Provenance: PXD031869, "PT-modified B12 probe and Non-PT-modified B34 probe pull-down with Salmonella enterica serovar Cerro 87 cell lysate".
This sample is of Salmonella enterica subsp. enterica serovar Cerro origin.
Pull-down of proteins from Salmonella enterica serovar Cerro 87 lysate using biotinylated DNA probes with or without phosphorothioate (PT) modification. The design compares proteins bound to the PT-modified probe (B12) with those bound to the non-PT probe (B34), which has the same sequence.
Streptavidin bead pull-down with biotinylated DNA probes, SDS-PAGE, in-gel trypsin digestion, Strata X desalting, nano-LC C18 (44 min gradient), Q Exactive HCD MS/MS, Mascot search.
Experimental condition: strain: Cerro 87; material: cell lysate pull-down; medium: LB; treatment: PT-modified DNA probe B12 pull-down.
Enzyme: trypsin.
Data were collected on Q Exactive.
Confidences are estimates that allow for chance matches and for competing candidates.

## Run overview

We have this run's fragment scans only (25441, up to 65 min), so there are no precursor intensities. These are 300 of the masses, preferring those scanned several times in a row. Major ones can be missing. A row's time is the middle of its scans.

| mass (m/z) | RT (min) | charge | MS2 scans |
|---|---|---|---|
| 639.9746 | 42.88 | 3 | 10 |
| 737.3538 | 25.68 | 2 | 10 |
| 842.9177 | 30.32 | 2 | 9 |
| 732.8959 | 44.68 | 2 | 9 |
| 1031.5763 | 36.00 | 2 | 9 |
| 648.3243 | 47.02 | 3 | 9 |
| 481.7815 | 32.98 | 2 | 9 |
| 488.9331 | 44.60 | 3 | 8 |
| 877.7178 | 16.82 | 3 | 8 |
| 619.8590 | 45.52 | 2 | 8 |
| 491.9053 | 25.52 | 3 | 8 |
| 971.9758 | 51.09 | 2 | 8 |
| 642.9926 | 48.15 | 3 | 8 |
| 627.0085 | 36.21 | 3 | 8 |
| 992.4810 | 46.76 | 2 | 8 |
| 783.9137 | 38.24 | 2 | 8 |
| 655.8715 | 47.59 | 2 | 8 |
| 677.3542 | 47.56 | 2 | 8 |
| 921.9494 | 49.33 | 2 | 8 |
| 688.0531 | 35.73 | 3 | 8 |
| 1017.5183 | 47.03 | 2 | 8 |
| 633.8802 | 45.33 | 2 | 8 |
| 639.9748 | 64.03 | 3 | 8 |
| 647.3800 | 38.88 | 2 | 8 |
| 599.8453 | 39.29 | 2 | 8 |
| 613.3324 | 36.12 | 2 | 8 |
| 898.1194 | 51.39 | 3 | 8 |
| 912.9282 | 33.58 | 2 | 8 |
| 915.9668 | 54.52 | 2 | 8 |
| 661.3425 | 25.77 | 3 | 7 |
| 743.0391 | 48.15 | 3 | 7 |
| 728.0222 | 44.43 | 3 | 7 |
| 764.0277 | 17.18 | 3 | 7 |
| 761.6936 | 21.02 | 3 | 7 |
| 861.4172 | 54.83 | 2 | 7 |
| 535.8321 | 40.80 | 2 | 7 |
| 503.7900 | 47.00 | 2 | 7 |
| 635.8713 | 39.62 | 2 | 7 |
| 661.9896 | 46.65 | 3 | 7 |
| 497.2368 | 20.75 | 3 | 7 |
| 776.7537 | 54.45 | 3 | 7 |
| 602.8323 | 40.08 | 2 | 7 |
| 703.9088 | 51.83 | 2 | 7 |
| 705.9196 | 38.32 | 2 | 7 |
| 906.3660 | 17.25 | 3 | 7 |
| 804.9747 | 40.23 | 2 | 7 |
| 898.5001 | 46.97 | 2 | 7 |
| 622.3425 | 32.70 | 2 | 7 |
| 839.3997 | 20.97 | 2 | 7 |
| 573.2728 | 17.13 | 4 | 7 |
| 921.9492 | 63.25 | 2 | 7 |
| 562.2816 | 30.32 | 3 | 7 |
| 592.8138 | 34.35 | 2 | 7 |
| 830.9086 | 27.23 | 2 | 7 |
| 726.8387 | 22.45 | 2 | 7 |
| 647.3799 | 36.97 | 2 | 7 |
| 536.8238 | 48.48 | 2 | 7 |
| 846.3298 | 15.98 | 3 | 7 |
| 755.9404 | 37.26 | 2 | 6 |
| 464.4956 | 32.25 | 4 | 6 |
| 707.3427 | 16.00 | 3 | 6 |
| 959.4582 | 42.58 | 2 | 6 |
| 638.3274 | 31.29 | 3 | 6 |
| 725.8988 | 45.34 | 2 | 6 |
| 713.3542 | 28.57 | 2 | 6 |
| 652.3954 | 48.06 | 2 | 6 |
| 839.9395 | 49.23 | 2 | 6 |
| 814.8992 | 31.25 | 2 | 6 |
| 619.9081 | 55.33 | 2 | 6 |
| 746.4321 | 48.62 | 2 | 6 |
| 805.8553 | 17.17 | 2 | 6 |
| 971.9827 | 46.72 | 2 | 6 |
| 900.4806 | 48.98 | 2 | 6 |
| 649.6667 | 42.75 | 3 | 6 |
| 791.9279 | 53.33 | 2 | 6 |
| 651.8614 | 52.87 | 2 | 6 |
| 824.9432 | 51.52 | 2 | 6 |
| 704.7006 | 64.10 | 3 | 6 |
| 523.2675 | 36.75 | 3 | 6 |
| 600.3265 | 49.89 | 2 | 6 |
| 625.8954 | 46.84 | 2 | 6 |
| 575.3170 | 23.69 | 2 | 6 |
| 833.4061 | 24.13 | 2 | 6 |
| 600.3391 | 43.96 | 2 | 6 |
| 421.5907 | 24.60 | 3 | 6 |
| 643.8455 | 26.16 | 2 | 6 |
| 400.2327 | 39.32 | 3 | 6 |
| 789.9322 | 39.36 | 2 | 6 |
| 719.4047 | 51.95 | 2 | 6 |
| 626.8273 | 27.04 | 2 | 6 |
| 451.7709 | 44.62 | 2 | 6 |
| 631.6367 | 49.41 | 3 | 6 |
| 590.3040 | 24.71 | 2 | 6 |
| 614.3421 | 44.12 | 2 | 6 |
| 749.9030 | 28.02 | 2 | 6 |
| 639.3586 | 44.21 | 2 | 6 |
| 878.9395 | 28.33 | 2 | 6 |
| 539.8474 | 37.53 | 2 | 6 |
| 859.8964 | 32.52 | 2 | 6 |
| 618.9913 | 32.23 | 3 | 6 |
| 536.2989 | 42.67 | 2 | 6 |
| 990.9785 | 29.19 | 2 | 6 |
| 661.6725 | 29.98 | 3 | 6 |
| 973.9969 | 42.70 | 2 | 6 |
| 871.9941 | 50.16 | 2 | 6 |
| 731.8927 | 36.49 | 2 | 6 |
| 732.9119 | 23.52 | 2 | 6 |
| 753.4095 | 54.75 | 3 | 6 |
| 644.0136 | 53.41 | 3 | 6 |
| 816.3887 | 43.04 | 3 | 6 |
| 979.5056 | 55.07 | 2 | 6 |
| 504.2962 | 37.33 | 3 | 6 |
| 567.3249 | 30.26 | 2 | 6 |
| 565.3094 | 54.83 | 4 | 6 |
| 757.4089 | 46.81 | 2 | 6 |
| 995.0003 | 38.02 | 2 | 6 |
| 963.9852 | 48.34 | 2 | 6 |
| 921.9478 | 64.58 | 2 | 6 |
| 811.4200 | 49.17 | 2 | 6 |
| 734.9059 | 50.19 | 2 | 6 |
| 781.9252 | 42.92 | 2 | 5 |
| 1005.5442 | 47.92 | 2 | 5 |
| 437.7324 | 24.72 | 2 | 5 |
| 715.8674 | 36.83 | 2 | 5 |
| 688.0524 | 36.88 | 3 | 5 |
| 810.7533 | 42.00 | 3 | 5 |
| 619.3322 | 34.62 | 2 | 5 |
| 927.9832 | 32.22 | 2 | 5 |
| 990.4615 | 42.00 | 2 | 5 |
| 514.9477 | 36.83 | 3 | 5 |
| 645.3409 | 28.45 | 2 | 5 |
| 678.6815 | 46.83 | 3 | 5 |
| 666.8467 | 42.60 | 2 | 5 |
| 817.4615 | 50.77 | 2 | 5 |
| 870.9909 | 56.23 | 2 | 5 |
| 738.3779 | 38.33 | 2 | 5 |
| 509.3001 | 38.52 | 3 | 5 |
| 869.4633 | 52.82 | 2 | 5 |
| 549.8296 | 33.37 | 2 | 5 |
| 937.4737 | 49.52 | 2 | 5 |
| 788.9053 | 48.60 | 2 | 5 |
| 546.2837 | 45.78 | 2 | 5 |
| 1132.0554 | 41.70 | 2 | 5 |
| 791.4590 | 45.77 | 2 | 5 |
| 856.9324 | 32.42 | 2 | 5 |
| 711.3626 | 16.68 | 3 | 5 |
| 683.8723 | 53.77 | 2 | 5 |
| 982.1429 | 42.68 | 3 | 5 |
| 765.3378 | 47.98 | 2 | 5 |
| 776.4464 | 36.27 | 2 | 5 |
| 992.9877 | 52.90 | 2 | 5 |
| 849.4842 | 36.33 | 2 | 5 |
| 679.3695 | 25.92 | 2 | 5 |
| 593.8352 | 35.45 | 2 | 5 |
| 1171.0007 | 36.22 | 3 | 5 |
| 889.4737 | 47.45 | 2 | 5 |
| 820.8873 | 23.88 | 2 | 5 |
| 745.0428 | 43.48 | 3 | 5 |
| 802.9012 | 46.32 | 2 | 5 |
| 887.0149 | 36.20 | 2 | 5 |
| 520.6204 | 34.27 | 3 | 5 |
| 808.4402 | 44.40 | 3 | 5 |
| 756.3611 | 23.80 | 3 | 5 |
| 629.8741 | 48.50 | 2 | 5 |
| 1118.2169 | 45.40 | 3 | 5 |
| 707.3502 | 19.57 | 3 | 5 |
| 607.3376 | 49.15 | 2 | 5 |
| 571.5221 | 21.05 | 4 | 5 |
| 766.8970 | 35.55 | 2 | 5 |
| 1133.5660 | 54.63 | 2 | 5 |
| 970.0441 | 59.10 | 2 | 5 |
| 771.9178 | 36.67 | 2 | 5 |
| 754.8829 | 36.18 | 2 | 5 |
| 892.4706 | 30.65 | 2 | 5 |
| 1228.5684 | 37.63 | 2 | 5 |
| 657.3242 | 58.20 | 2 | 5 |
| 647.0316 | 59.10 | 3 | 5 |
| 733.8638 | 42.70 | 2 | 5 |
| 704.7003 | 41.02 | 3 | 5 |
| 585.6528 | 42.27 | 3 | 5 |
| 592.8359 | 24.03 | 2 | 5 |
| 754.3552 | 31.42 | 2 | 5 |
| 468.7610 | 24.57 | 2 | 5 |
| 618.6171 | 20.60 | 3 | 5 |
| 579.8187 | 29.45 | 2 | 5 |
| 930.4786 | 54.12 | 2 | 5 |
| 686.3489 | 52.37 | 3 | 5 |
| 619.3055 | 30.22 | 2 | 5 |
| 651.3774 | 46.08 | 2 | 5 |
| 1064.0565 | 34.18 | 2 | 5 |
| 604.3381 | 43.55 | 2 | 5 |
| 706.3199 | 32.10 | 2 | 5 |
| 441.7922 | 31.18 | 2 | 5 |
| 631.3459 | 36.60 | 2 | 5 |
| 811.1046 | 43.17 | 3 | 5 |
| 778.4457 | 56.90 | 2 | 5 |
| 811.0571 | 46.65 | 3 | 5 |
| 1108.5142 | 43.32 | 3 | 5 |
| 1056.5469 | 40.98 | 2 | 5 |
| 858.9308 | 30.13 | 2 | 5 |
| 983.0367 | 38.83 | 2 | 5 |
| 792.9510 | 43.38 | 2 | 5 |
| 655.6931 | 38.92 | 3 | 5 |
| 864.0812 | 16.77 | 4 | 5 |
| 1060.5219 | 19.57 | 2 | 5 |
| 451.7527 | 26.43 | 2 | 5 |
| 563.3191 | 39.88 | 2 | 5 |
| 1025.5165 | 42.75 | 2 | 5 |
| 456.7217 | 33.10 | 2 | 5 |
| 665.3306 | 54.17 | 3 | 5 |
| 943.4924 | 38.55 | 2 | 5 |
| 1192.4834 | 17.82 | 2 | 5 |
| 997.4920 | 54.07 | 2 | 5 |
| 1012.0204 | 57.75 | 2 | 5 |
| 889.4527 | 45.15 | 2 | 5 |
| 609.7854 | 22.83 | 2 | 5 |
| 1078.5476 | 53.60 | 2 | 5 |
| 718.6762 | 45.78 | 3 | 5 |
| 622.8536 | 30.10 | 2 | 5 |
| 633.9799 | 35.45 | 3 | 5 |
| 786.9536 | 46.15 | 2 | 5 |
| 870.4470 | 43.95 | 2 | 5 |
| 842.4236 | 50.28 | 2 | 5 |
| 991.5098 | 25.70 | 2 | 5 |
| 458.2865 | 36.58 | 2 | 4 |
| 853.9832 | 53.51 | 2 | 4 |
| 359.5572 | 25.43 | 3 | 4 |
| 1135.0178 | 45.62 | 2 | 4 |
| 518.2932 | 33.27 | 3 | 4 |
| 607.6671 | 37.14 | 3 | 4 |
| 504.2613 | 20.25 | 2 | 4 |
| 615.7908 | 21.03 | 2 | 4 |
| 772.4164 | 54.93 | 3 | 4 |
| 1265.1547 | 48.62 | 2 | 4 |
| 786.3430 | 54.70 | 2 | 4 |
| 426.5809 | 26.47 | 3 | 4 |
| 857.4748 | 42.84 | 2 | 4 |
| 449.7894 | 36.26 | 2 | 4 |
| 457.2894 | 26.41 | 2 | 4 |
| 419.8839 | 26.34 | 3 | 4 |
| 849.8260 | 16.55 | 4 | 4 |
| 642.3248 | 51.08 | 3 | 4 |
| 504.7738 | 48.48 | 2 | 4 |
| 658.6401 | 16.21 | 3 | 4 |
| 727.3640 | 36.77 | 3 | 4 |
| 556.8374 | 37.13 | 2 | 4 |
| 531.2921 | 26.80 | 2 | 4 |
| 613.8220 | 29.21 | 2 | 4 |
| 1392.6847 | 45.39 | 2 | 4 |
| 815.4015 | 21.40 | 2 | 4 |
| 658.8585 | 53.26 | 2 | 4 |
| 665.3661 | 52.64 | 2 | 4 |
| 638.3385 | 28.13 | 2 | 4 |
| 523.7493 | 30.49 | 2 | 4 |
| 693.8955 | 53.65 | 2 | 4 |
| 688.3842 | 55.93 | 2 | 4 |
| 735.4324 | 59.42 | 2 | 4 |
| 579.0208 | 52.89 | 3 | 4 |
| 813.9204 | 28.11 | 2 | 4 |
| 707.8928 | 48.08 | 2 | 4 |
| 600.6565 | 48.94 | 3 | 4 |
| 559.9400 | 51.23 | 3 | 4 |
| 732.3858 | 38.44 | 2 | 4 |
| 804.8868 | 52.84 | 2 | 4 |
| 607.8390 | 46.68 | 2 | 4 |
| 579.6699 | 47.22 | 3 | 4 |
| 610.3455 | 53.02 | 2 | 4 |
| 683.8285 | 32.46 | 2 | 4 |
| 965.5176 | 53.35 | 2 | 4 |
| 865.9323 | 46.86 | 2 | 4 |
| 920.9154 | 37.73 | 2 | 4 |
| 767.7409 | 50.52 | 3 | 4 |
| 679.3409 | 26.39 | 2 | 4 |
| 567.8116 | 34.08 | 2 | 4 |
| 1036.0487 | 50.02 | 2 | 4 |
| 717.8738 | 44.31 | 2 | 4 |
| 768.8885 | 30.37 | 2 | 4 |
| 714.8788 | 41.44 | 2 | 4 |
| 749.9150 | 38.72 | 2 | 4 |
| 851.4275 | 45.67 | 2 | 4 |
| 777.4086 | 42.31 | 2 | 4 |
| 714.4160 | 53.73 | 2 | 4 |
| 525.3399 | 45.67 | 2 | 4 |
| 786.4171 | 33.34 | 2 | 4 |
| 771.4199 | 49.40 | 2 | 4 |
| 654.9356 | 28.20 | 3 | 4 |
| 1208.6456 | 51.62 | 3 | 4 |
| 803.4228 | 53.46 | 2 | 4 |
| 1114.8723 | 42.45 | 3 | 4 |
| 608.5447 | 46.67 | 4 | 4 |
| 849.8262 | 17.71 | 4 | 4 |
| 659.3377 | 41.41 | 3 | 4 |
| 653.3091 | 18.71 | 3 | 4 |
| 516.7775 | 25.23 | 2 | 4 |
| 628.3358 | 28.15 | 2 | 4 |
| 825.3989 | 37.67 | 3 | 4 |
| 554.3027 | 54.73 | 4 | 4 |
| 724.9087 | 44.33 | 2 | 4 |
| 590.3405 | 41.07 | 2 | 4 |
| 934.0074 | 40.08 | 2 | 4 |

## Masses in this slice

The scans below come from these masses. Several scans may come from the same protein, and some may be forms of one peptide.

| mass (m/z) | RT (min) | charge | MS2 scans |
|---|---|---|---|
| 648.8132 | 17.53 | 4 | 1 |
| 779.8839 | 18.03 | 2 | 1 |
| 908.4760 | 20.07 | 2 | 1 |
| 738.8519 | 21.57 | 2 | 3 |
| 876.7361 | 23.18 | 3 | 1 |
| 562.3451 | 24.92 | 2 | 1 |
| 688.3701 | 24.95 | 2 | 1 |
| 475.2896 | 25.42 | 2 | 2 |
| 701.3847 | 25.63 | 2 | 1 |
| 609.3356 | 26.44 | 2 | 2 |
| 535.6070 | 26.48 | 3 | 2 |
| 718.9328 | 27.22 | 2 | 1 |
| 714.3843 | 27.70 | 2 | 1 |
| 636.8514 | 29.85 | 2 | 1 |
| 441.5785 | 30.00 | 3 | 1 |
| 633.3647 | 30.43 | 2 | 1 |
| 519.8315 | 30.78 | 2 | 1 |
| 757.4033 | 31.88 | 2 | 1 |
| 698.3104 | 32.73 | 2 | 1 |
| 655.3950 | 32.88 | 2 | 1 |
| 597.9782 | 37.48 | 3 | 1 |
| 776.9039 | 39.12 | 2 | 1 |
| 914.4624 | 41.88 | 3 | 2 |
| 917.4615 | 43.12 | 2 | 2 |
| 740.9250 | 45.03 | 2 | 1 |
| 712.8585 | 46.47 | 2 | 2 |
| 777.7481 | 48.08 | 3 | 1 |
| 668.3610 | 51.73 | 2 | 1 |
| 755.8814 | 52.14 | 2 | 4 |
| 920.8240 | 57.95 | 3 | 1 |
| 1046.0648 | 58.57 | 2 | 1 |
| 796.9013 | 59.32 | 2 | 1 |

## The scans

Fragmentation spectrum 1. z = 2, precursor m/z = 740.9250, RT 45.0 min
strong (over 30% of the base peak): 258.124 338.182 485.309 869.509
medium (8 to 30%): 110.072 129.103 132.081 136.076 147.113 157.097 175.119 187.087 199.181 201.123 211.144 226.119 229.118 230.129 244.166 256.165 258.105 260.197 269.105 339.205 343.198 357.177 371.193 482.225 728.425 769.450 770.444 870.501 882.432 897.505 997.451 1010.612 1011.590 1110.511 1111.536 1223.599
Peptide candidates:
  VGVENLVDAVPQLK, probability 0.99
Protein: asparaginase (ansB, A0A2T9QBH4)
Explained peaks: 147.113: y1 +K, 260.197: y2 +L, 485.309: y4 +PQ, 770.444: y7 +DAV, 869.509: y8 +V, 157.097: b2 +VG, 256.165: b3 +V, 482.225: b5-NH3, 129.103: a2, 339.205: PQL internal, 357.177: ENL internal

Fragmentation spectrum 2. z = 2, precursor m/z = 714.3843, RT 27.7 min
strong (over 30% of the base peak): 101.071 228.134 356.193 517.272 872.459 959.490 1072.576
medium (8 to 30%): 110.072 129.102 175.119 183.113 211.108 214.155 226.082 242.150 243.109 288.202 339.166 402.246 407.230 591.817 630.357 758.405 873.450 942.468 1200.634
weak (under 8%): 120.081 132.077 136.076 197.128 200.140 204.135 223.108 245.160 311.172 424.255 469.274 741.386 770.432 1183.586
Peptide candidates:
  LNQLSNQIDNLR, probability 0.99
Protein: Uroporphyrinogen-III C-methyltransferase (hemX, A0A2T9Q4L7)
Explained peaks: 175.119: y1 +R, 288.202: y2 +L, 402.246: y3 +N, 517.272: y4 +D, 630.357: y5 +I, 872.459: y7 +NQ, 959.490: y8 +S, 1072.576: y9 +L, 1200.634: y10 +Q, 228.134: b2 +LN, 356.193: b3 +Q, 469.274: b4 +L, 741.386: y6-NH3, 942.468: y8-NH3, 591.817: y10-H2O^2, 211.108: b2-NH3, 339.166: b3-NH3, 200.140: a2, 214.155: QL-CO internal, 242.150: QL internal, 243.109: NQ internal, 101.071: immonium Q

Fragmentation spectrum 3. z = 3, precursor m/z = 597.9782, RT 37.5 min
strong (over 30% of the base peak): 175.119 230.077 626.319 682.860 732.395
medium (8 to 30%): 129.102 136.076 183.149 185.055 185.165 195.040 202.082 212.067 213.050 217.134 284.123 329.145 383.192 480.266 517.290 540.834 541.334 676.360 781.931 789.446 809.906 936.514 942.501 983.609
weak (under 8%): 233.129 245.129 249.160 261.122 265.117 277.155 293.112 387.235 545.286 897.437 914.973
Peptide candidates:
  DNVVIYEGELESLRR, probability 0.99
Protein: Translation initiation factor IF-2 (infB, Q9ZF31)
Explained peaks: 175.119: y1 +R, 387.235: y6^2, 480.266: y8^2 +GE, 626.319: y10^2 +YE, 682.860: y11^2 +I, 732.395: y12^2 +V, 781.931: y13^2 +V, 230.077: b2 +DN, 329.145: b3 +V, 942.501: y8-NH3, 212.067: b2-H2O, 213.050: b2-NH3, 202.082: a2, 249.160: IY-CO internal, 265.117: YE-CO internal, 277.155: IY internal, 293.112: YE internal, 136.076: immonium Y

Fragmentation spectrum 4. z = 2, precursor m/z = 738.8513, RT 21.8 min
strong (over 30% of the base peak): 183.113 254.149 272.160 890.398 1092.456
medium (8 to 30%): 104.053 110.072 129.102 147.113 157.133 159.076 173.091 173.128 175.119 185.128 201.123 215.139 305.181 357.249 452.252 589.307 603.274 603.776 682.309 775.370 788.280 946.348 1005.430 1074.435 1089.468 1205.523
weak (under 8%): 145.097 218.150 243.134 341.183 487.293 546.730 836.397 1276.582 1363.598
Peptide candidates:
  ISAGVEYTHEENK, probability 0.75
Protein: TonB-dependent siderophore receptor (F3Q63_12190, A0A612H7K0), if the peptide is right
Explained peaks: 147.113: y1 +K, 603.274: y10^2, 1276.582: y11 +A, 682.309: y12^2 +S, 201.123: b2 +IS, 272.160: b3 +A, 129.102: y1-H2O, 183.113: b2-H2O, 254.149: b3-H2O, 173.128: a2, 159.076: SA internal, 110.072: immonium H, 603.776: y10^2+i

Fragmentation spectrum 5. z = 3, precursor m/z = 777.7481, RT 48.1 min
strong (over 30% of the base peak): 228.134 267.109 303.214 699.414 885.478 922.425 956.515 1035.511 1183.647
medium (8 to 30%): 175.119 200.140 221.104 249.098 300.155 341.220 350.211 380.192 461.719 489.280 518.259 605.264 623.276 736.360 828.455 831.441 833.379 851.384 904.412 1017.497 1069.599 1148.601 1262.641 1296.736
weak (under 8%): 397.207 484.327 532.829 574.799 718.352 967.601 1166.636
Peptide candidates:
  EHLNEIDAIINLAGEPIADKR, probability 0.99
Protein: TIGR01777 family protein (A6E75_04830, A0A2T9QCB9)
Explained peaks: 175.119: y1 +R, 303.214: y2 +K, 489.280: y4 +AD, 699.414: y6 +PI, 350.211: y6^2, 828.455: y7 +E, 885.478: y8 +G, 956.515: y9 +A, 1069.599: y10 +L, 1183.647: y11 +N, 1296.736: y12 +I, 267.109: b2 +EH, 380.192: b3 +L, 623.276: b5 +NE, 736.360: b6 +I, 851.384: b7 +D, 922.425: b8 +A, 461.719: b8^2, 1035.511: b9 +I, 518.259: b9^2, 1148.601: b10 +I, 574.799: b10^2, 1262.641: b11 +N, 249.098: b2-H2O, 605.264: b5-H2O, 718.352: b6-H2O, 833.379: b7-H2O, 904.412: b8-H2O, 1017.497: b9-H2O, 200.140: LN-CO internal, 228.134: LN internal, 300.155: IDA internal, 341.220: IIN internal, 397.207: GEPI internal

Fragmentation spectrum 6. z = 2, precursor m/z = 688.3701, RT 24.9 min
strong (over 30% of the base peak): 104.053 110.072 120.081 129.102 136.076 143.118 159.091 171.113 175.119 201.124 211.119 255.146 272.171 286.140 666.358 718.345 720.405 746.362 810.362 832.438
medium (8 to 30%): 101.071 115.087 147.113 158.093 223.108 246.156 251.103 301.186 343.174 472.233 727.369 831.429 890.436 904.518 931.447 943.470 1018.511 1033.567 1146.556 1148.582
Peptide candidates:
  ARDEAIAYLTPR, probability 0.99
Protein: Protein translocase subunit SecD (secD, A0A2T9Q8I1)
Explained peaks: 175.119: y1 +R, 272.171: y2 +P, 720.405: y6, 904.518: y8 +AI, 1033.567: y9 +E, 343.174: b3 +ARD, 727.369: b7, 890.436: b8 +Y, 158.093: y1-NH3, 255.146: y2-NH3, 211.119: b2-NH3, 136.076: immonium Y

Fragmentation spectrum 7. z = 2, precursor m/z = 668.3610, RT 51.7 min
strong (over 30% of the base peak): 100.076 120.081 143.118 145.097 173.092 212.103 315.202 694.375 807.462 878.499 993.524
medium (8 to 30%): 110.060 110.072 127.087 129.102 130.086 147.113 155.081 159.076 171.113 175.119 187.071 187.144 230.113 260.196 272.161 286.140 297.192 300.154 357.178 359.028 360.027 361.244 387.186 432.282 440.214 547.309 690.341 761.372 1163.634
Peptide candidates:
  ATGLDALFDATLK, probability 0.50
  ATGLDALFDATIK, probability 0.50
Protein: Phosphopentomutase (deoB, P63923)
Explained peaks under the best match: 147.113: y1 +K, 260.196: y2 +L, 361.244: y3 +T, 432.282: y4 +A, 547.309: y5 +D, 694.375: y6 +F, 807.462: y7 +L, 878.499: y8 +A, 993.524: y9 +D, 1163.634: y11 +GL, 173.092: b2 +AT, 230.113: b3 +G, 129.102: y1-H2O, 130.086: y1-NH3, 155.081: b2-H2O, 212.103: b3-H2O, 440.214: b5-H2O, 145.097: a2, 143.118: GL-CO internal, 159.076: TG internal, 171.113: GL internal, 187.071: DA internal, 272.161: TGL internal, 286.140: GLD internal, 300.154: LDA internal, 357.178: GLDA internal, 387.186: TGLD internal, 120.081: immonium F

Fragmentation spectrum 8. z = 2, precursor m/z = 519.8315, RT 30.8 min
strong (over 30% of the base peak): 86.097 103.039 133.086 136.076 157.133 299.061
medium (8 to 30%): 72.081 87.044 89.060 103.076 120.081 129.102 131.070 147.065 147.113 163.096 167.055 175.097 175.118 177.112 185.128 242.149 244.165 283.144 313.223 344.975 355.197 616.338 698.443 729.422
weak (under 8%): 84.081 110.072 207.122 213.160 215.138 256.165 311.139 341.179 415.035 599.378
Peptide candidates: not identified

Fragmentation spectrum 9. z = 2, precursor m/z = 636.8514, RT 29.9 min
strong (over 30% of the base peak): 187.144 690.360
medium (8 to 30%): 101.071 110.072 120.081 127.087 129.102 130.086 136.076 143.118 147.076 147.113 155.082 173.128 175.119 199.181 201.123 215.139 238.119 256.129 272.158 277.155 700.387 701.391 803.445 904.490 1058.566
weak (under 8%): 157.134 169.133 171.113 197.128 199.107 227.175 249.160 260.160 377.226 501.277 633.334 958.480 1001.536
Peptide candidates:
  TIGPTLGMQNIK, probability 0.99
Protein: Protein translocase subunit SecD (secD, A0A2T9Q8I1)
Explained peaks: 147.113: y1 +K, 633.334: y5, 690.360: y6 +G, 803.445: y7 +L, 904.490: y8 +T, 1001.536: y9 +P, 501.277: y9^2, 1058.566: y10 +G, 215.139: b2 +TI, 272.158: b3 +G, 129.102: y1-H2O, 130.086: y1-NH3, 197.128: b2-H2O, 187.144: a2, 127.087: GP-CO internal, 143.118: IG-CO internal, 155.082: GP internal, 171.113: IG internal, 199.107: PT internal, 238.119: GPT-H2O internal, 256.129: GPT internal, 101.071: immonium Q

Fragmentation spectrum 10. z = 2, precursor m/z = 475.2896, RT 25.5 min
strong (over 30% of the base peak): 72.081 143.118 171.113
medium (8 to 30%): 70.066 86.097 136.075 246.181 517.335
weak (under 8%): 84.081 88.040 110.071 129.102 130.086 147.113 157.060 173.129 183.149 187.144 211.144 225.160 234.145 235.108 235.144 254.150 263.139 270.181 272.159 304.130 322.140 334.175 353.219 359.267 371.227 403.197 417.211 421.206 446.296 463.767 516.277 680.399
Peptide candidates:
  VAVYASIVK, probability 0.99
Protein: Aspartate ammonia-lyase (aspA, A0A2T9QD99)
Explained peaks: 147.113: y1 +K, 246.181: y2 +V, 359.267: y3 +I, 446.296: y4 +S, 517.335: y5 +A, 680.399: y6 +Y, 171.113: b2 +VA, 270.181: b3 +V, 129.102: y1-H2O, 130.086: y1-NH3, 143.118: a2, 235.108: YA internal, 235.144: VY-CO internal, 254.150: ASI-H2O internal, 263.139: VY internal, 272.159: ASI internal, 304.130: YAS-H2O internal, 322.140: YAS internal, 334.175: AVY internal, 371.227: ASIV internal, 421.206: VYAS internal, 72.081: immonium V, 84.081: immonium K-NH3, 86.097: immonium L/I, 136.075: immonium Y

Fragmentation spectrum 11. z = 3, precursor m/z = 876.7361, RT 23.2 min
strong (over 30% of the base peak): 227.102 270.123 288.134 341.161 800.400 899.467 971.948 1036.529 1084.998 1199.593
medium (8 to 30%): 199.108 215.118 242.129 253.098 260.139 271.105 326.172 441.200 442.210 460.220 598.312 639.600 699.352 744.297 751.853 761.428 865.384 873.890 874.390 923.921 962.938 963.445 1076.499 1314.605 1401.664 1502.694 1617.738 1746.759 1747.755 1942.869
Peptide candidates:
  WTATPEPVEDTSDYHVTTSQHAR, probability 0.99
Protein: Translation initiation factor IF-2 (infB, Q9ZF31)
Explained peaks: 598.312: y5, 699.352: y6 +T, 800.400: y7 +T, 899.467: y8 +V, 1036.529: y9 +H, 1199.593: y10 +Y, 1401.664: y12 +SD, 1502.694: y13 +T, 751.853: y13^2, 1617.738: y14 +D, 1746.759: y15 +E, 873.890: y15^2, 1942.869: y17 +PV, 971.948: y17^2, 1084.998: y19^2 +PE, 288.134: b2 +WT, 460.220: b4 +AT, 1314.605: b12, 865.384: b15^2 +DYH, 962.938: y17-H2O^2, 963.445: y17-NH3^2, 1076.499: y19-NH3^2, 270.123: b2-H2O, 341.161: b3-H2O, 442.210: b4-H2O, 260.139: a2, 199.108: TP internal, 227.102: PE internal, 326.172: EPV internal, 441.200: PVED internal, 874.390: y15^2+i, 1747.755: y15+i

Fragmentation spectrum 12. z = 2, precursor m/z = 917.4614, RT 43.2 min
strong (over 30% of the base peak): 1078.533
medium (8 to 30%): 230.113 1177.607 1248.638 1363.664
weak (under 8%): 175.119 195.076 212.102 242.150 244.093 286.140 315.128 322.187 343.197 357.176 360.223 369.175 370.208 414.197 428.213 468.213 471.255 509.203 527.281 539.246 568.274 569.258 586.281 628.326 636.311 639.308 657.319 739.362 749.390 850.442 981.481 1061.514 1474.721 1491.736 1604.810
Peptide candidates:
  TQLQDAVPMTLGQEFR, probability 0.99
Protein: Aspartate ammonia-lyase (aspA, A0A2T9QD99)
Explained peaks: 175.119: y1 +R, 322.187: y2 +F, 636.311: y5 +GQE, 749.390: y6 +L, 850.442: y7 +T, 981.481: y8 +M, 1078.533: y9 +P, 1177.607: y10 +V, 1248.638: y11 +A, 1363.664: y12 +D, 1491.736: y13 +Q, 1604.810: y14 +L, 230.113: b2 +TQ, 343.197: b3 +L, 471.255: b4 +Q, 586.281: b5 +D, 657.319: b6 +A, 1061.514: y9-NH3, 212.102: b2-H2O, 568.274: b5-H2O, 569.258: b5-NH3, 639.308: b6-H2O, 739.362: b7-NH3, 242.150: QL internal, 244.093: QD internal, 286.140: DAV internal, 315.128: QDA internal, 357.176: LQD internal, 370.208: QLQ internal, 414.197: QDAV internal, 428.213: LQDA internal

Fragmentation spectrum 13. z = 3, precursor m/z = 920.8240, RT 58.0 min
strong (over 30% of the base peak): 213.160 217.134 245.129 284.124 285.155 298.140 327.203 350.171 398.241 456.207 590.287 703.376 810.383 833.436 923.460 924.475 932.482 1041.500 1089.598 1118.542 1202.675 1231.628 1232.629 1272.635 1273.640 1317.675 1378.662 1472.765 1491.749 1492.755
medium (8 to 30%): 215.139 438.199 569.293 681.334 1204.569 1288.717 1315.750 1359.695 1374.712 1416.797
Peptide candidates:
  LVNAVQQDVHAILQLGETQIEQSAR, probability 0.90
Protein: RNA polymerase-associated protein RapA (rapA, Q8Z9J4)
Explained peaks: 590.287: y5, 703.376: y6 +I, 932.482: y8 +TQ, 1118.542: y10 +GE, 1231.628: y11 +L, 1359.695: y12 +Q, 1472.765: y13 +L, 213.160: b2 +LV, 327.203: b3 +N, 398.241: b4 +A, 1288.717: b12, 285.155: VNA internal, 1232.629: y11+i

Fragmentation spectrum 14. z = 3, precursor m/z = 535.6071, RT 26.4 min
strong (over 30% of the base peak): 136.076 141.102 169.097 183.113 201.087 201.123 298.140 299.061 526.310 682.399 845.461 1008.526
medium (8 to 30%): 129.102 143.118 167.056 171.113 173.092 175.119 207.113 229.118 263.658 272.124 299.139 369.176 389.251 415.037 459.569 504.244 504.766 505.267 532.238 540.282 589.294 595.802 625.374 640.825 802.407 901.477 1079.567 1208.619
Peptide candidates:
  EVPAEAYYGVHTLR, probability 0.99
Protein: Aspartate ammonia-lyase (aspA, A0A2T9QD99)
Explained peaks: 175.119: y1 +R, 389.251: y3 +TL, 526.310: y4 +H, 263.658: y4^2, 625.374: y5 +V, 682.399: y6 +G, 845.461: y7 +Y, 1008.526: y8 +Y, 504.766: y8^2, 1079.567: y9 +A, 540.282: y9^2, 459.569: y12^3 +PAE, 229.118: b2 +EV, 595.802: y10-H2O^2, 201.123: a2, 141.102: PA-CO internal, 169.097: PA internal, 173.092: AE-CO internal, 201.087: AE internal, 272.124: AEA internal, 298.140: PAE internal, 369.176: PAEA internal, 532.238: PAEAY internal, 136.076: immonium Y, 505.267: y8^2+i

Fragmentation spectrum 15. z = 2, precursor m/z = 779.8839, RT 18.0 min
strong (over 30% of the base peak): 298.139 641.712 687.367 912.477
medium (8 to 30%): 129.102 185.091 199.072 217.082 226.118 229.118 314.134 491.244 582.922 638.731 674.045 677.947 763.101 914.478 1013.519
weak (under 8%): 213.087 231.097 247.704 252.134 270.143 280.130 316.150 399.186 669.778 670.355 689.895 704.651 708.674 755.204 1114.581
Peptide candidates:
  ESVETTPQPVNTEK, probability 0.99
Protein: Uroporphyrinogen-III C-methyltransferase (hemX, A0A2T9Q4L7)
Explained peaks: 491.244: y4, 687.367: y6 +PV, 912.477: y8 +PQ, 1013.519: y9 +T, 1114.581: y10 +T, 217.082: b2 +ES, 316.150: b3 +V, 129.102: y1-H2O, 199.072: b2-H2O, 298.139: b3-H2O, 213.087: ET-H2O internal, 226.118: PQ internal, 229.118: VE internal, 231.097: ET internal

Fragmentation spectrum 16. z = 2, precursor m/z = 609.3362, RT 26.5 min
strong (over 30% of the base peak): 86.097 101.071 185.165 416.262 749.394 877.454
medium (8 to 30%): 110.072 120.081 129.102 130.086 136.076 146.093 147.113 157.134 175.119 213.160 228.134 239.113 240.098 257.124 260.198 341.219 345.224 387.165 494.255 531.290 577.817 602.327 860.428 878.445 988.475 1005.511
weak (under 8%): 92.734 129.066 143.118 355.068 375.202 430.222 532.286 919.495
Peptide candidates:
  LVQQFADAGIR, probability 0.99
Protein: Translation initiation factor IF-2 (infB, Q9ZF31)
Explained peaks: 175.119: y1 +R, 345.224: y3 +GI, 416.262: y4 +A, 531.290: y5 +D, 602.327: y6 +A, 749.394: y7 +F, 375.202: y7^2, 877.454: y8 +Q, 1005.511: y9 +Q, 213.160: b2 +LV, 341.219: b3 +Q, 860.428: y8-NH3, 430.222: y8-H2O^2, 494.255: y9-H2O^2, 185.165: a2, 129.066: AG internal, 228.134: VQ internal, 257.124: QQ internal, 86.097: immonium L/I, 101.071: immonium Q, 120.081: immonium F

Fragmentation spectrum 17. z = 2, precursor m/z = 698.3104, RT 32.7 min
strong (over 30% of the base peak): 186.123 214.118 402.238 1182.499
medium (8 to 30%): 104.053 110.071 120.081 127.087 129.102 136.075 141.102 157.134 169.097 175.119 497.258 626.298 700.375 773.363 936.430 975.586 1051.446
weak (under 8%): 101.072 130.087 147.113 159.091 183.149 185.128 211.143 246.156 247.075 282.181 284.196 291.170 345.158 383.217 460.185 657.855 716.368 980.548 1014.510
Peptide candidates:
  NVMDYFENHAR, probability 0.99
Protein: XRE family transcriptional regulator (A6E75_04100, A0A2T9QCU4)
Explained peaks: 175.119: y1 +R, 246.156: y2 +A, 383.217: y3 +H, 497.258: y4 +N, 626.298: y5 +E, 773.363: y6 +F, 936.430: y7 +Y, 1182.499: y9 +MD, 214.118: b2 +NV, 345.158: b3 +M, 460.185: b4 +D, 186.123: a2, 247.075: MD internal, 104.053: immonium M, 110.071: immonium H, 120.081: immonium F, 136.075: immonium Y

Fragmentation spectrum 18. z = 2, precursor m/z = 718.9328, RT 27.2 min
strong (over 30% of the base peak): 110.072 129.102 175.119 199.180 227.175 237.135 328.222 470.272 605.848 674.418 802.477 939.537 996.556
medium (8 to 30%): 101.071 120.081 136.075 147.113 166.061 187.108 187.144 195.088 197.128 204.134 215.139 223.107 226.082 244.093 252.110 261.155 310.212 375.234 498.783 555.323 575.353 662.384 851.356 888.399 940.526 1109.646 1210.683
Peptide candidates:
  LLTLGHQVTVVTR, probability 0.99
Protein: TIGR01777 family protein (A6E75_04830, A0A2T9QCB9)
Explained peaks: 175.119: y1 +R, 375.234: y3 +VT, 575.353: y5 +TV, 674.418: y6 +V, 802.477: y7 +Q, 939.537: y8 +H, 470.272: y8^2, 996.556: y9 +G, 498.783: y9^2, 1109.646: y10 +L, 555.323: y10^2, 1210.683: y11 +T, 605.848: y11^2, 662.384: y12^2 +L, 227.175: b2 +LL, 328.222: b3 +T, 310.212: b3-H2O, 199.180: a2, 187.144: LT-CO internal, 195.088: GH internal, 197.128: LT-H2O internal, 215.139: LT internal, 101.071: immonium Q, 110.072: immonium H

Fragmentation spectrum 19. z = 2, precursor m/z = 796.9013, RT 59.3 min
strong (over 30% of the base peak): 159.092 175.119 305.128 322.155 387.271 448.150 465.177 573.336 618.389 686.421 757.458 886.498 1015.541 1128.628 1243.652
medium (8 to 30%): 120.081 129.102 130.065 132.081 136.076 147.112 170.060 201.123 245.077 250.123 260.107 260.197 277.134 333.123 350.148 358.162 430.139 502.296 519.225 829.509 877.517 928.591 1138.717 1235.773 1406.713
Peptide candidates:
  WYDLEEALADVIR, probability 0.99
Protein: TIGR01777 family protein (A6E75_04830, A0A2T9QCB9)
Explained peaks: 175.119: y1 +R, 387.271: y3 +VI, 502.296: y4 +D, 573.336: y5 +A, 686.421: y6 +L, 757.458: y7 +A, 886.498: y8 +E, 1015.541: y9 +E, 1128.628: y10 +L, 1243.652: y11 +D, 1406.713: y12 +Y, 350.148: b2 +WY, 465.177: b3 +D, 322.155: a2, 136.076: immonium Y, 159.092: immonium W
Looks chimeric with: EDLPPLVALTANVLK (2+), giving 147.112: y1, 245.077: b2, 260.197: y2, 358.162: b3, 829.509: y8, 1138.717: y11, 1235.773: y12

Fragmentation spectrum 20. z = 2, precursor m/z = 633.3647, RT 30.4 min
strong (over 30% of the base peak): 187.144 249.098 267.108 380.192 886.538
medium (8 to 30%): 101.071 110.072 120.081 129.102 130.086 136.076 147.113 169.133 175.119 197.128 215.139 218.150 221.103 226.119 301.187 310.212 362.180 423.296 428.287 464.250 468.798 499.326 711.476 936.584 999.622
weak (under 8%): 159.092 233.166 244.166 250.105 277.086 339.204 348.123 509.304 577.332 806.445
Peptide candidates:
  EHIPVLIYGPK, probability 0.99
Protein: Phosphopentomutase (deoB, P63923)
Explained peaks: 147.113: y1 +K, 244.166: y2 +P, 301.187: y3 +G, 464.250: y4 +Y, 577.332: y5 +I, 886.538: y8 +PVL, 999.622: y9 +I, 267.108: b2 +EH, 380.192: b3 +I, 129.102: y1-H2O, 130.086: y1-NH3, 249.098: b2-H2O, 362.180: b3-H2O, 169.133: PV-CO internal, 197.128: PV internal, 310.212: IPV internal, 423.296: IPVL internal, 110.072: immonium H, 136.076: immonium Y

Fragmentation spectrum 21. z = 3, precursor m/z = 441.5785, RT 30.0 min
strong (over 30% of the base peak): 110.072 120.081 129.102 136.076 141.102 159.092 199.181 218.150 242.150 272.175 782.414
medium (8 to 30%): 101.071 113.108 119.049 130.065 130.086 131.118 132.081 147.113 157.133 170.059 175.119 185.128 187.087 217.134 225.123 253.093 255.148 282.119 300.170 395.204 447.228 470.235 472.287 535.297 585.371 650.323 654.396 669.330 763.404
Peptide candidates:
  LWLQLAQHDAK, probability 0.98
Protein: XRE family transcriptional regulator (A6E75_04100, A0A2T9QCU4)
Explained peaks: 147.113: y1 +K, 218.150: y2 +A, 470.235: y4 +HD, 669.330: y6 +AQ, 782.414: y7 +L, 300.170: b2 +LW, 654.396: b5 +LQL, 129.102: y1-H2O, 130.086: y1-NH3, 447.228: y8-NH3^2, 272.175: a2, 101.071: immonium Q, 110.072: immonium H, 159.092: immonium W

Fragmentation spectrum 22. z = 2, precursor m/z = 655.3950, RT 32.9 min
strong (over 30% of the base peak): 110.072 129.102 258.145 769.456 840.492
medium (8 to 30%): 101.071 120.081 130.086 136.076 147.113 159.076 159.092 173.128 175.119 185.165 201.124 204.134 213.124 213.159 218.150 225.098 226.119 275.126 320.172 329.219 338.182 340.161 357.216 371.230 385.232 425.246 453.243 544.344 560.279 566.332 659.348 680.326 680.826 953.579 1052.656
Peptide candidates:
  TGVVLAPQGGILGK, probability 0.99
Protein: TIGR01777 family protein (A6E75_04830, A0A2T9QCB9)
Explained peaks: 147.113: y1 +K, 204.134: y2 +G, 544.344: y6, 769.456: y8 +PQ, 385.232: y8^2, 840.492: y9 +A, 953.579: y10 +L, 1052.656: y11 +V, 159.076: b2 +TG, 258.145: b3 +V, 357.216: b4 +V, 129.102: y1-H2O, 130.086: y1-NH3, 329.219: a4, 185.165: VL-CO internal, 213.159: VL internal, 226.119: PQ internal, 340.161: PQGG internal, 453.243: PQGGI internal, 566.332: PQGGIL internal, 101.071: immonium Q

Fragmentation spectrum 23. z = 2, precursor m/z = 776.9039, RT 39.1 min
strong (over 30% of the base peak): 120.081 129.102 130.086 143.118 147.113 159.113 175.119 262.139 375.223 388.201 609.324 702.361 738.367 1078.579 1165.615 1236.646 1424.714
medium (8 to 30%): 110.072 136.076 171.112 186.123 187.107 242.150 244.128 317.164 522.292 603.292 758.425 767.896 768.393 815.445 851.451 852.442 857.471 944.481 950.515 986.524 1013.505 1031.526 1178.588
Peptide candidates:
  KGMASGAVIESFLDK, probability 0.99
Protein: Translation initiation factor IF-2 (infB, Q9ZF31)
Explained peaks: 147.113: y1 +K, 262.139: y2 +D, 375.223: y3 +L, 522.292: y4 +F, 609.324: y5 +S, 738.367: y6 +E, 851.451: y7 +I, 950.515: y8 +V, 1078.579: y10 +GA, 1165.615: y11 +S, 1236.646: y12 +A, 1424.714: y14 +GM, 186.123: b2 +KG, 317.164: b3 +M, 388.201: b4 +A, 603.292: b7 +SGA, 702.361: b8 +V, 815.445: b9 +I, 944.481: b10 +E, 1031.526: b11 +S, 1178.588: b12 +F, 129.102: y1-H2O, 130.086: y1-NH3, 244.128: y2-H2O, 1013.505: b11-H2O, 767.896: prec-H2O^2, 768.393: prec-NH3^2, 143.118: AV-CO internal, 171.112: AV internal, 120.081: immonium F

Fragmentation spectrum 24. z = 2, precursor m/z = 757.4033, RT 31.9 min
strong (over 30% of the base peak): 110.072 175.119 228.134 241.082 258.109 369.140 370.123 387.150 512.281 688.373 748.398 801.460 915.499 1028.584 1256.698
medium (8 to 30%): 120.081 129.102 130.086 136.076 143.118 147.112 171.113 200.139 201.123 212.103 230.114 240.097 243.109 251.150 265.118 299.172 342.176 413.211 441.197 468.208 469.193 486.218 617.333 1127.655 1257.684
Peptide candidates:
  QEEVINIANIQSR, probability 0.99
Protein: Protein translocase subunit SecD (secD, A0A2T9Q8I1)
Explained peaks: 175.119: y1 +R, 617.333: y5, 688.373: y6 +A, 801.460: y7 +I, 915.499: y8 +N, 1028.584: y9 +I, 1127.655: y10 +V, 1256.698: y11 +E, 258.109: b2 +QE, 387.150: b3 +E, 486.218: b4 +V, 240.097: b2-H2O, 241.082: b2-NH3, 369.140: b3-H2O, 370.123: b3-NH3, 468.208: b4-H2O, 469.193: b4-NH3, 230.114: a2, 748.398: prec-H2O^2, 200.139: IN-CO internal, 228.134: IN internal, 299.172: NIA internal, 413.211: NIAN internal

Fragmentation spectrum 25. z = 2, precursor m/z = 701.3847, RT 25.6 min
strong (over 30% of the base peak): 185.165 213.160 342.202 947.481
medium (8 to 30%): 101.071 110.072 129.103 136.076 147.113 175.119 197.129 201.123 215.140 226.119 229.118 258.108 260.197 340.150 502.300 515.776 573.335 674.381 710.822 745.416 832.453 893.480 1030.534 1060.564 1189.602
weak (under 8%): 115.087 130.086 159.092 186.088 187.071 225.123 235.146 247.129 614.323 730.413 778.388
Peptide candidates:
  IVEIDSATANQLK, probability 0.99
Protein: XRE family transcriptional regulator (A6E75_04100, A0A2T9QCU4)
Explained peaks: 147.113: y1 +K, 260.197: y2 +L, 502.300: y4 +NQ, 573.335: y5 +A, 674.381: y6 +T, 745.416: y7 +A, 832.453: y8 +S, 947.481: y9 +D, 1060.564: y10 +I, 1189.602: y11 +E, 213.160: b2 +IV, 342.202: b3 +E, 129.103: y1-H2O, 130.086: y1-NH3, 185.165: a2, 186.088: AN internal, 201.123: VE-CO internal, 229.118: VE internal, 101.071: immonium Q

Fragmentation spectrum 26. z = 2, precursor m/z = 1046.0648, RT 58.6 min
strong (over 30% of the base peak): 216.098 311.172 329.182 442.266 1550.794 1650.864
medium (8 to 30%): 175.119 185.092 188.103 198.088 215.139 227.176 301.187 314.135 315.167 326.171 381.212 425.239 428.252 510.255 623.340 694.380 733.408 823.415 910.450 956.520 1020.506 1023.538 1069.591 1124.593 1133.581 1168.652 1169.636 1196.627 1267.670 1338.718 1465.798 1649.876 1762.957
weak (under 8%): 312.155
Peptide candidates:
  NTLIVPDTLTLSEALESFK, probability 0.99
Protein: Polyamine export protein (A6E75_01620, A0A2T9QDG7)
Explained peaks: 381.212: y3 +SFK, 510.255: y4 +E, 623.340: y5 +L, 694.380: y6 +A, 823.415: y7 +E, 910.450: y8 +S, 1023.538: y9 +L, 1124.593: y10 +T, 1338.718: y12 +TL, 1550.794: y14 +PD, 1649.876: y15 +V, 1762.957: y16 +I, 216.098: b2 +NT, 329.182: b3 +L, 442.266: b4 +I, 198.088: b2-H2O, 311.172: b3-H2O, 312.155: b3-NH3, 425.239: b4-NH3, 188.103: a2, 301.187: a3, 215.139: TL internal, 227.176: LI internal, 314.135: PDT internal

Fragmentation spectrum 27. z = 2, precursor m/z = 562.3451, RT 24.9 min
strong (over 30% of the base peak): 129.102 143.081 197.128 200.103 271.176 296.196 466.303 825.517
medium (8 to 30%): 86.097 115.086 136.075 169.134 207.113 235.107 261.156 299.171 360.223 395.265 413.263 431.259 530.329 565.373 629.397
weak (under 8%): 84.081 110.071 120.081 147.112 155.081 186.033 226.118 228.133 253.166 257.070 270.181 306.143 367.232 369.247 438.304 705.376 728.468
Peptide candidates:
  AAGVPVVVAVNK, probability 0.99
Protein: Translation initiation factor IF-2 (infB, Q9ZF31)
Explained peaks: 147.112: y1 +K, 261.156: y2 +N, 360.223: y3 +V, 431.259: y4 +A, 530.329: y5 +V, 629.397: y6 +V, 728.468: y7 +V, 825.517: y8 +P, 413.263: y8^2, 143.081: b2 +AA, 200.103: b3 +G, 299.171: b4 +V, 129.102: y1-H2O, 115.086: a2, 271.176: a4, 169.134: VP-CO internal, 197.128: VP internal, 228.133: AGV internal, 270.181: VVA internal, 296.196: VPV internal, 369.247: VVVA internal, 395.265: VPVV internal, 466.303: PVVVA internal, 565.373: PVVVAV internal, 84.081: immonium K-NH3

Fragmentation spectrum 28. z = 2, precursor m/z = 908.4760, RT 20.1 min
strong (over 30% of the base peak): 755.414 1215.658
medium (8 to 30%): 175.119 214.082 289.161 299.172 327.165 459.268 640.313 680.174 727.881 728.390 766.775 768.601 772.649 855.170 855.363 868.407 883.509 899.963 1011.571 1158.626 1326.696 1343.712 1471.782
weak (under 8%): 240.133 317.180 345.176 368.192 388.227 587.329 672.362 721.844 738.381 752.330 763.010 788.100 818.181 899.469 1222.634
Peptide candidates:
  GSSLQQGFQKPAQAVNR, probability 0.99
Protein: Translation initiation factor IF-2 (infB, Q9ZF31)
Explained peaks: 175.119: y1 +R, 289.161: y2 +N, 388.227: y3 +V, 459.268: y4 +A, 587.329: y5 +Q, 755.414: y7 +PA, 883.509: y8 +K, 1011.571: y9 +Q, 1158.626: y10 +F, 1215.658: y11 +G, 1343.712: y12 +Q, 672.362: y12^2, 1471.782: y13 +Q, 345.176: b4, 738.381: y7-NH3, 1326.696: y12-NH3, 727.881: y13-NH3^2, 214.082: b3-H2O, 327.165: b4-H2O, 317.180: a4, 899.469: prec-H2O^2, 899.963: prec-NH3^2, 299.172: QAV internal, 368.192: PAQA internal

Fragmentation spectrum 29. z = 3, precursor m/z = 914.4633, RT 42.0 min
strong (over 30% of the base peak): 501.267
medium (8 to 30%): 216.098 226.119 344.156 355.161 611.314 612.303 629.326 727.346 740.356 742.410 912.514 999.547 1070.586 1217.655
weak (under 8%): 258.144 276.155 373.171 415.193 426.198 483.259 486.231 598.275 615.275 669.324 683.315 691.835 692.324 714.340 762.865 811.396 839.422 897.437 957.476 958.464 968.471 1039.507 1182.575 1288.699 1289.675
Peptide candidates: no confident match

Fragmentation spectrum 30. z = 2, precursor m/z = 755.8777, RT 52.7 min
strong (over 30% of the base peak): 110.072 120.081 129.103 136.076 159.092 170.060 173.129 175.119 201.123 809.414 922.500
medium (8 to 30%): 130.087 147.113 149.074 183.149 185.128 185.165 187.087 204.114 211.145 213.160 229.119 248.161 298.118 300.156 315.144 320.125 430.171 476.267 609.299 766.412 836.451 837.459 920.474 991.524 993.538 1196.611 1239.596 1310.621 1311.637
Peptide candidates:
  WQDMLAFAAEVTK with an M+1 precursor, probability 0.85
Protein: ATP synthase subunit delta (atpH, Q7CPE5)
Explained peaks: 147.113: y1 +K, 248.161: y2 +T, 476.267: y4 +EV, 836.451: y8, 315.144: b2 +WQ, 430.171: b3 +D, 129.103: y1-H2O, 130.087: y1-NH3, 298.118: b2-NH3, 300.156: AEV internal, 120.081: immonium F, 159.092: immonium W, 837.459: y8+i

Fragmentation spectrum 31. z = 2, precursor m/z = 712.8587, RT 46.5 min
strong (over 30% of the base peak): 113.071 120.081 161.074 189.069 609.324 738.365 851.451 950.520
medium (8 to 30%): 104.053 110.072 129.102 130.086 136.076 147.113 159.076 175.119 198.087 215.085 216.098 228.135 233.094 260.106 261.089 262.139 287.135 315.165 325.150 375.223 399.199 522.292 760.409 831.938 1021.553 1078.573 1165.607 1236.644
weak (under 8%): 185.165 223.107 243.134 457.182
Relative to scan 23, this peptide measures about 128.09 Da lighter. Shared peaks include that scan's y4, y5, y6, y7, y8, y10, y11 and y12. Shifted by that mass: scan 23's b3 to 189.069 (b2 here), b4 to 260.106 (b3 here).
Peptide candidates:
  GMASGAVIESFLDK, probability 0.99
Protein: Translation initiation factor IF-2 (infB, Q9ZF31)
Explained peaks: 147.113: y1 +K, 262.139: y2 +D, 375.223: y3 +L, 522.292: y4 +F, 609.324: y5 +S, 738.365: y6 +E, 851.451: y7 +I, 950.520: y8 +V, 1021.553: y9 +A, 1078.573: y10 +G, 1165.607: y11 +S, 1236.644: y12 +A, 189.069: b2 +GM, 260.106: b3 +A, 129.102: y1-H2O, 130.086: y1-NH3, 457.182: b6-H2O, 161.074: a2, 159.076: AS internal, 198.087: ASG-H2O internal, 216.098: ASG internal, 228.135: GAV internal, 243.134: IE internal, 287.135: ASGA internal, 315.165: SGAV internal, 104.053: immonium M, 120.081: immonium F

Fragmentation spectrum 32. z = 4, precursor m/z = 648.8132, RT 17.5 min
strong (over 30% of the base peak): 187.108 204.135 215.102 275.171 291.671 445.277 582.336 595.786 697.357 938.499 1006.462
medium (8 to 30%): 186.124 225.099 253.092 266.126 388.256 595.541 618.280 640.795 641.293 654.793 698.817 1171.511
Peptide candidates:
  VDSTTHQTETAHSASTGAIDHGIAGK, probability 0.90
Protein: Cell invasion protein SipA (sipA, P0CL52)
Explained peaks: 204.135: y2 +GK, 275.171: y3 +A, 388.256: y4 +I, 445.277: y5 +G, 582.336: y6 +H, 291.671: y6^2, 697.357: y7 +D, 938.499: y10 +GAI, 215.102: b2 +VD, 641.293: b6, 1171.511: b11, 654.793: b12^2 +H, 186.124: y2-H2O, 187.108: a2, 225.099: HS internal, 253.092: DH internal, 266.126: HQ internal

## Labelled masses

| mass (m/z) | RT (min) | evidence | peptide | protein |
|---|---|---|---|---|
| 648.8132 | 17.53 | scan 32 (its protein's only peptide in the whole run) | VDSTTHQTETAHSASTGAIDHGIAGK | sipA (rests on one peptide) |
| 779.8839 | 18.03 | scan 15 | ESVETTPQPVNTEK | hemX |
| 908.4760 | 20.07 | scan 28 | GSSLQQGFQKPAQAVNR | infB |
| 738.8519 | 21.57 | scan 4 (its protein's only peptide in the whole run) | ISAGVEYTHEENK (uncertain) | TonB-dependent siderophore receptor (A0A612H7K0), if the peptide is right (rests on one peptide) |
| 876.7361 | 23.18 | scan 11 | WTATPEPVEDTSDYHVTTSQHAR | infB |
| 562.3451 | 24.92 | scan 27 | AAGVPVVVAVNK | infB |
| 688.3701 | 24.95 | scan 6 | ARDEAIAYLTPR | secD |
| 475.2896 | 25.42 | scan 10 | VAVYASIVK | aspA |
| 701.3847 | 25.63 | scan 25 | IVEIDSATANQLK | XRE family transcriptional regulator (A0A2T9QCU4) |
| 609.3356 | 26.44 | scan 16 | LVQQFADAGIR | infB |
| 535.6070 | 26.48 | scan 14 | EVPAEAYYGVHTLR | aspA |
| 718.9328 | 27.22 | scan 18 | LLTLGHQVTVVTR | TIGR01777 family protein (A0A2T9QCB9) |
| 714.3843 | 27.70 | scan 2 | LNQLSNQIDNLR | hemX |
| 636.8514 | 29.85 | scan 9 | TIGPTLGMQNIK | secD |
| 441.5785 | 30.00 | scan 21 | LWLQLAQHDAK | XRE family transcriptional regulator (A0A2T9QCU4) |
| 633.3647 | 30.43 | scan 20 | EHIPVLIYGPK | deoB |
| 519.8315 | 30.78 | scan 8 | no label | - |
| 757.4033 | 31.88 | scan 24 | QEEVINIANIQSR | secD |
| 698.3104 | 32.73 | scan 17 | NVMDYFENHAR | XRE family transcriptional regulator (A0A2T9QCU4) |
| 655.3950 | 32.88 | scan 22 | TGVVLAPQGGILGK | TIGR01777 family protein (A0A2T9QCB9) |
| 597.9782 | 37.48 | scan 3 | DNVVIYEGELESLRR | infB |
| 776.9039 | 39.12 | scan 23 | KGMASGAVIESFLDK | infB |
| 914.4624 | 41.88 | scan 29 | no label | - |
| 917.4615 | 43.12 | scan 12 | TQLQDAVPMTLGQEFR | aspA |
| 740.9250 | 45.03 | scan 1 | VGVENLVDAVPQLK | ansB |
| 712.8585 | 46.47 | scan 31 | GMASGAVIESFLDK | infB |
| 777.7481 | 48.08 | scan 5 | EHLNEIDAIINLAGEPIADKR | TIGR01777 family protein (A0A2T9QCB9) |
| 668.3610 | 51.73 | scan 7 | ATGLDALFDATLK (I or L uncertain) | deoB |
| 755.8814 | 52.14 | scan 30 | WQDMLAFAAEVTK with an M+1 precursor | atpH |
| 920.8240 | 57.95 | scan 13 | LVNAVQQDVHAILQLGETQIEQSAR | rapA |
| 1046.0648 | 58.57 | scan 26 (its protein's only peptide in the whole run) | NTLIVPDTLTLSEALESFK | Polyamine export protein (A0A2T9QDG7) (rests on one peptide) |
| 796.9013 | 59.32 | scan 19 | WYDLEEALADVIR | TIGR01777 family protein (A0A2T9QCB9) |

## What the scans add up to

- Scans 2 and 15: 2 peptides of Uroporphyrinogen-III C-methyltransferase (hemX, A0A2T9Q4L7). These scans cover residues 16-29 and 206-217 of its 389 residues.
- Scans 3, 11, 16, 23, 27, 28 and 31: 7 peptides of Translation initiation factor IF-2 (infB, Q9ZF31). These scans cover residues 20-30, 217-239, 294-310, 490-501, 564-578 and 835-849 of its 892 residues.
- Scans 5, 18, 19 and 22: 4 peptides of TIGR01777 family protein (A6E75_04830, A0A2T9QCB9). These scans cover residues 20-32, 55-75, 163-176 and 285-297 of its 297 residues.
- Scans 6, 9 and 24: 3 peptides of Protein translocase subunit SecD (secD, A0A2T9Q8I1). These scans cover residues 185-196, 389-401 and 440-451 of its 615 residues.
- Scans 7 and 20: 2 peptides of Phosphopentomutase (deoB, P63923). These scans cover residues 275-287 and 362-372 of its 407 residues.
- Scans 10, 12 and 14: 3 peptides of Aspartate ammonia-lyase (aspA, A0A2T9QD99). These scans cover residues 16-29, 154-162 and 190-205 of its 478 residues.
- Scans 17, 21 and 25: 3 peptides of XRE family transcriptional regulator (A6E75_04100, A0A2T9QCU4). These scans cover residues 63-75, 184-194 and 305-315 of its 395 residues.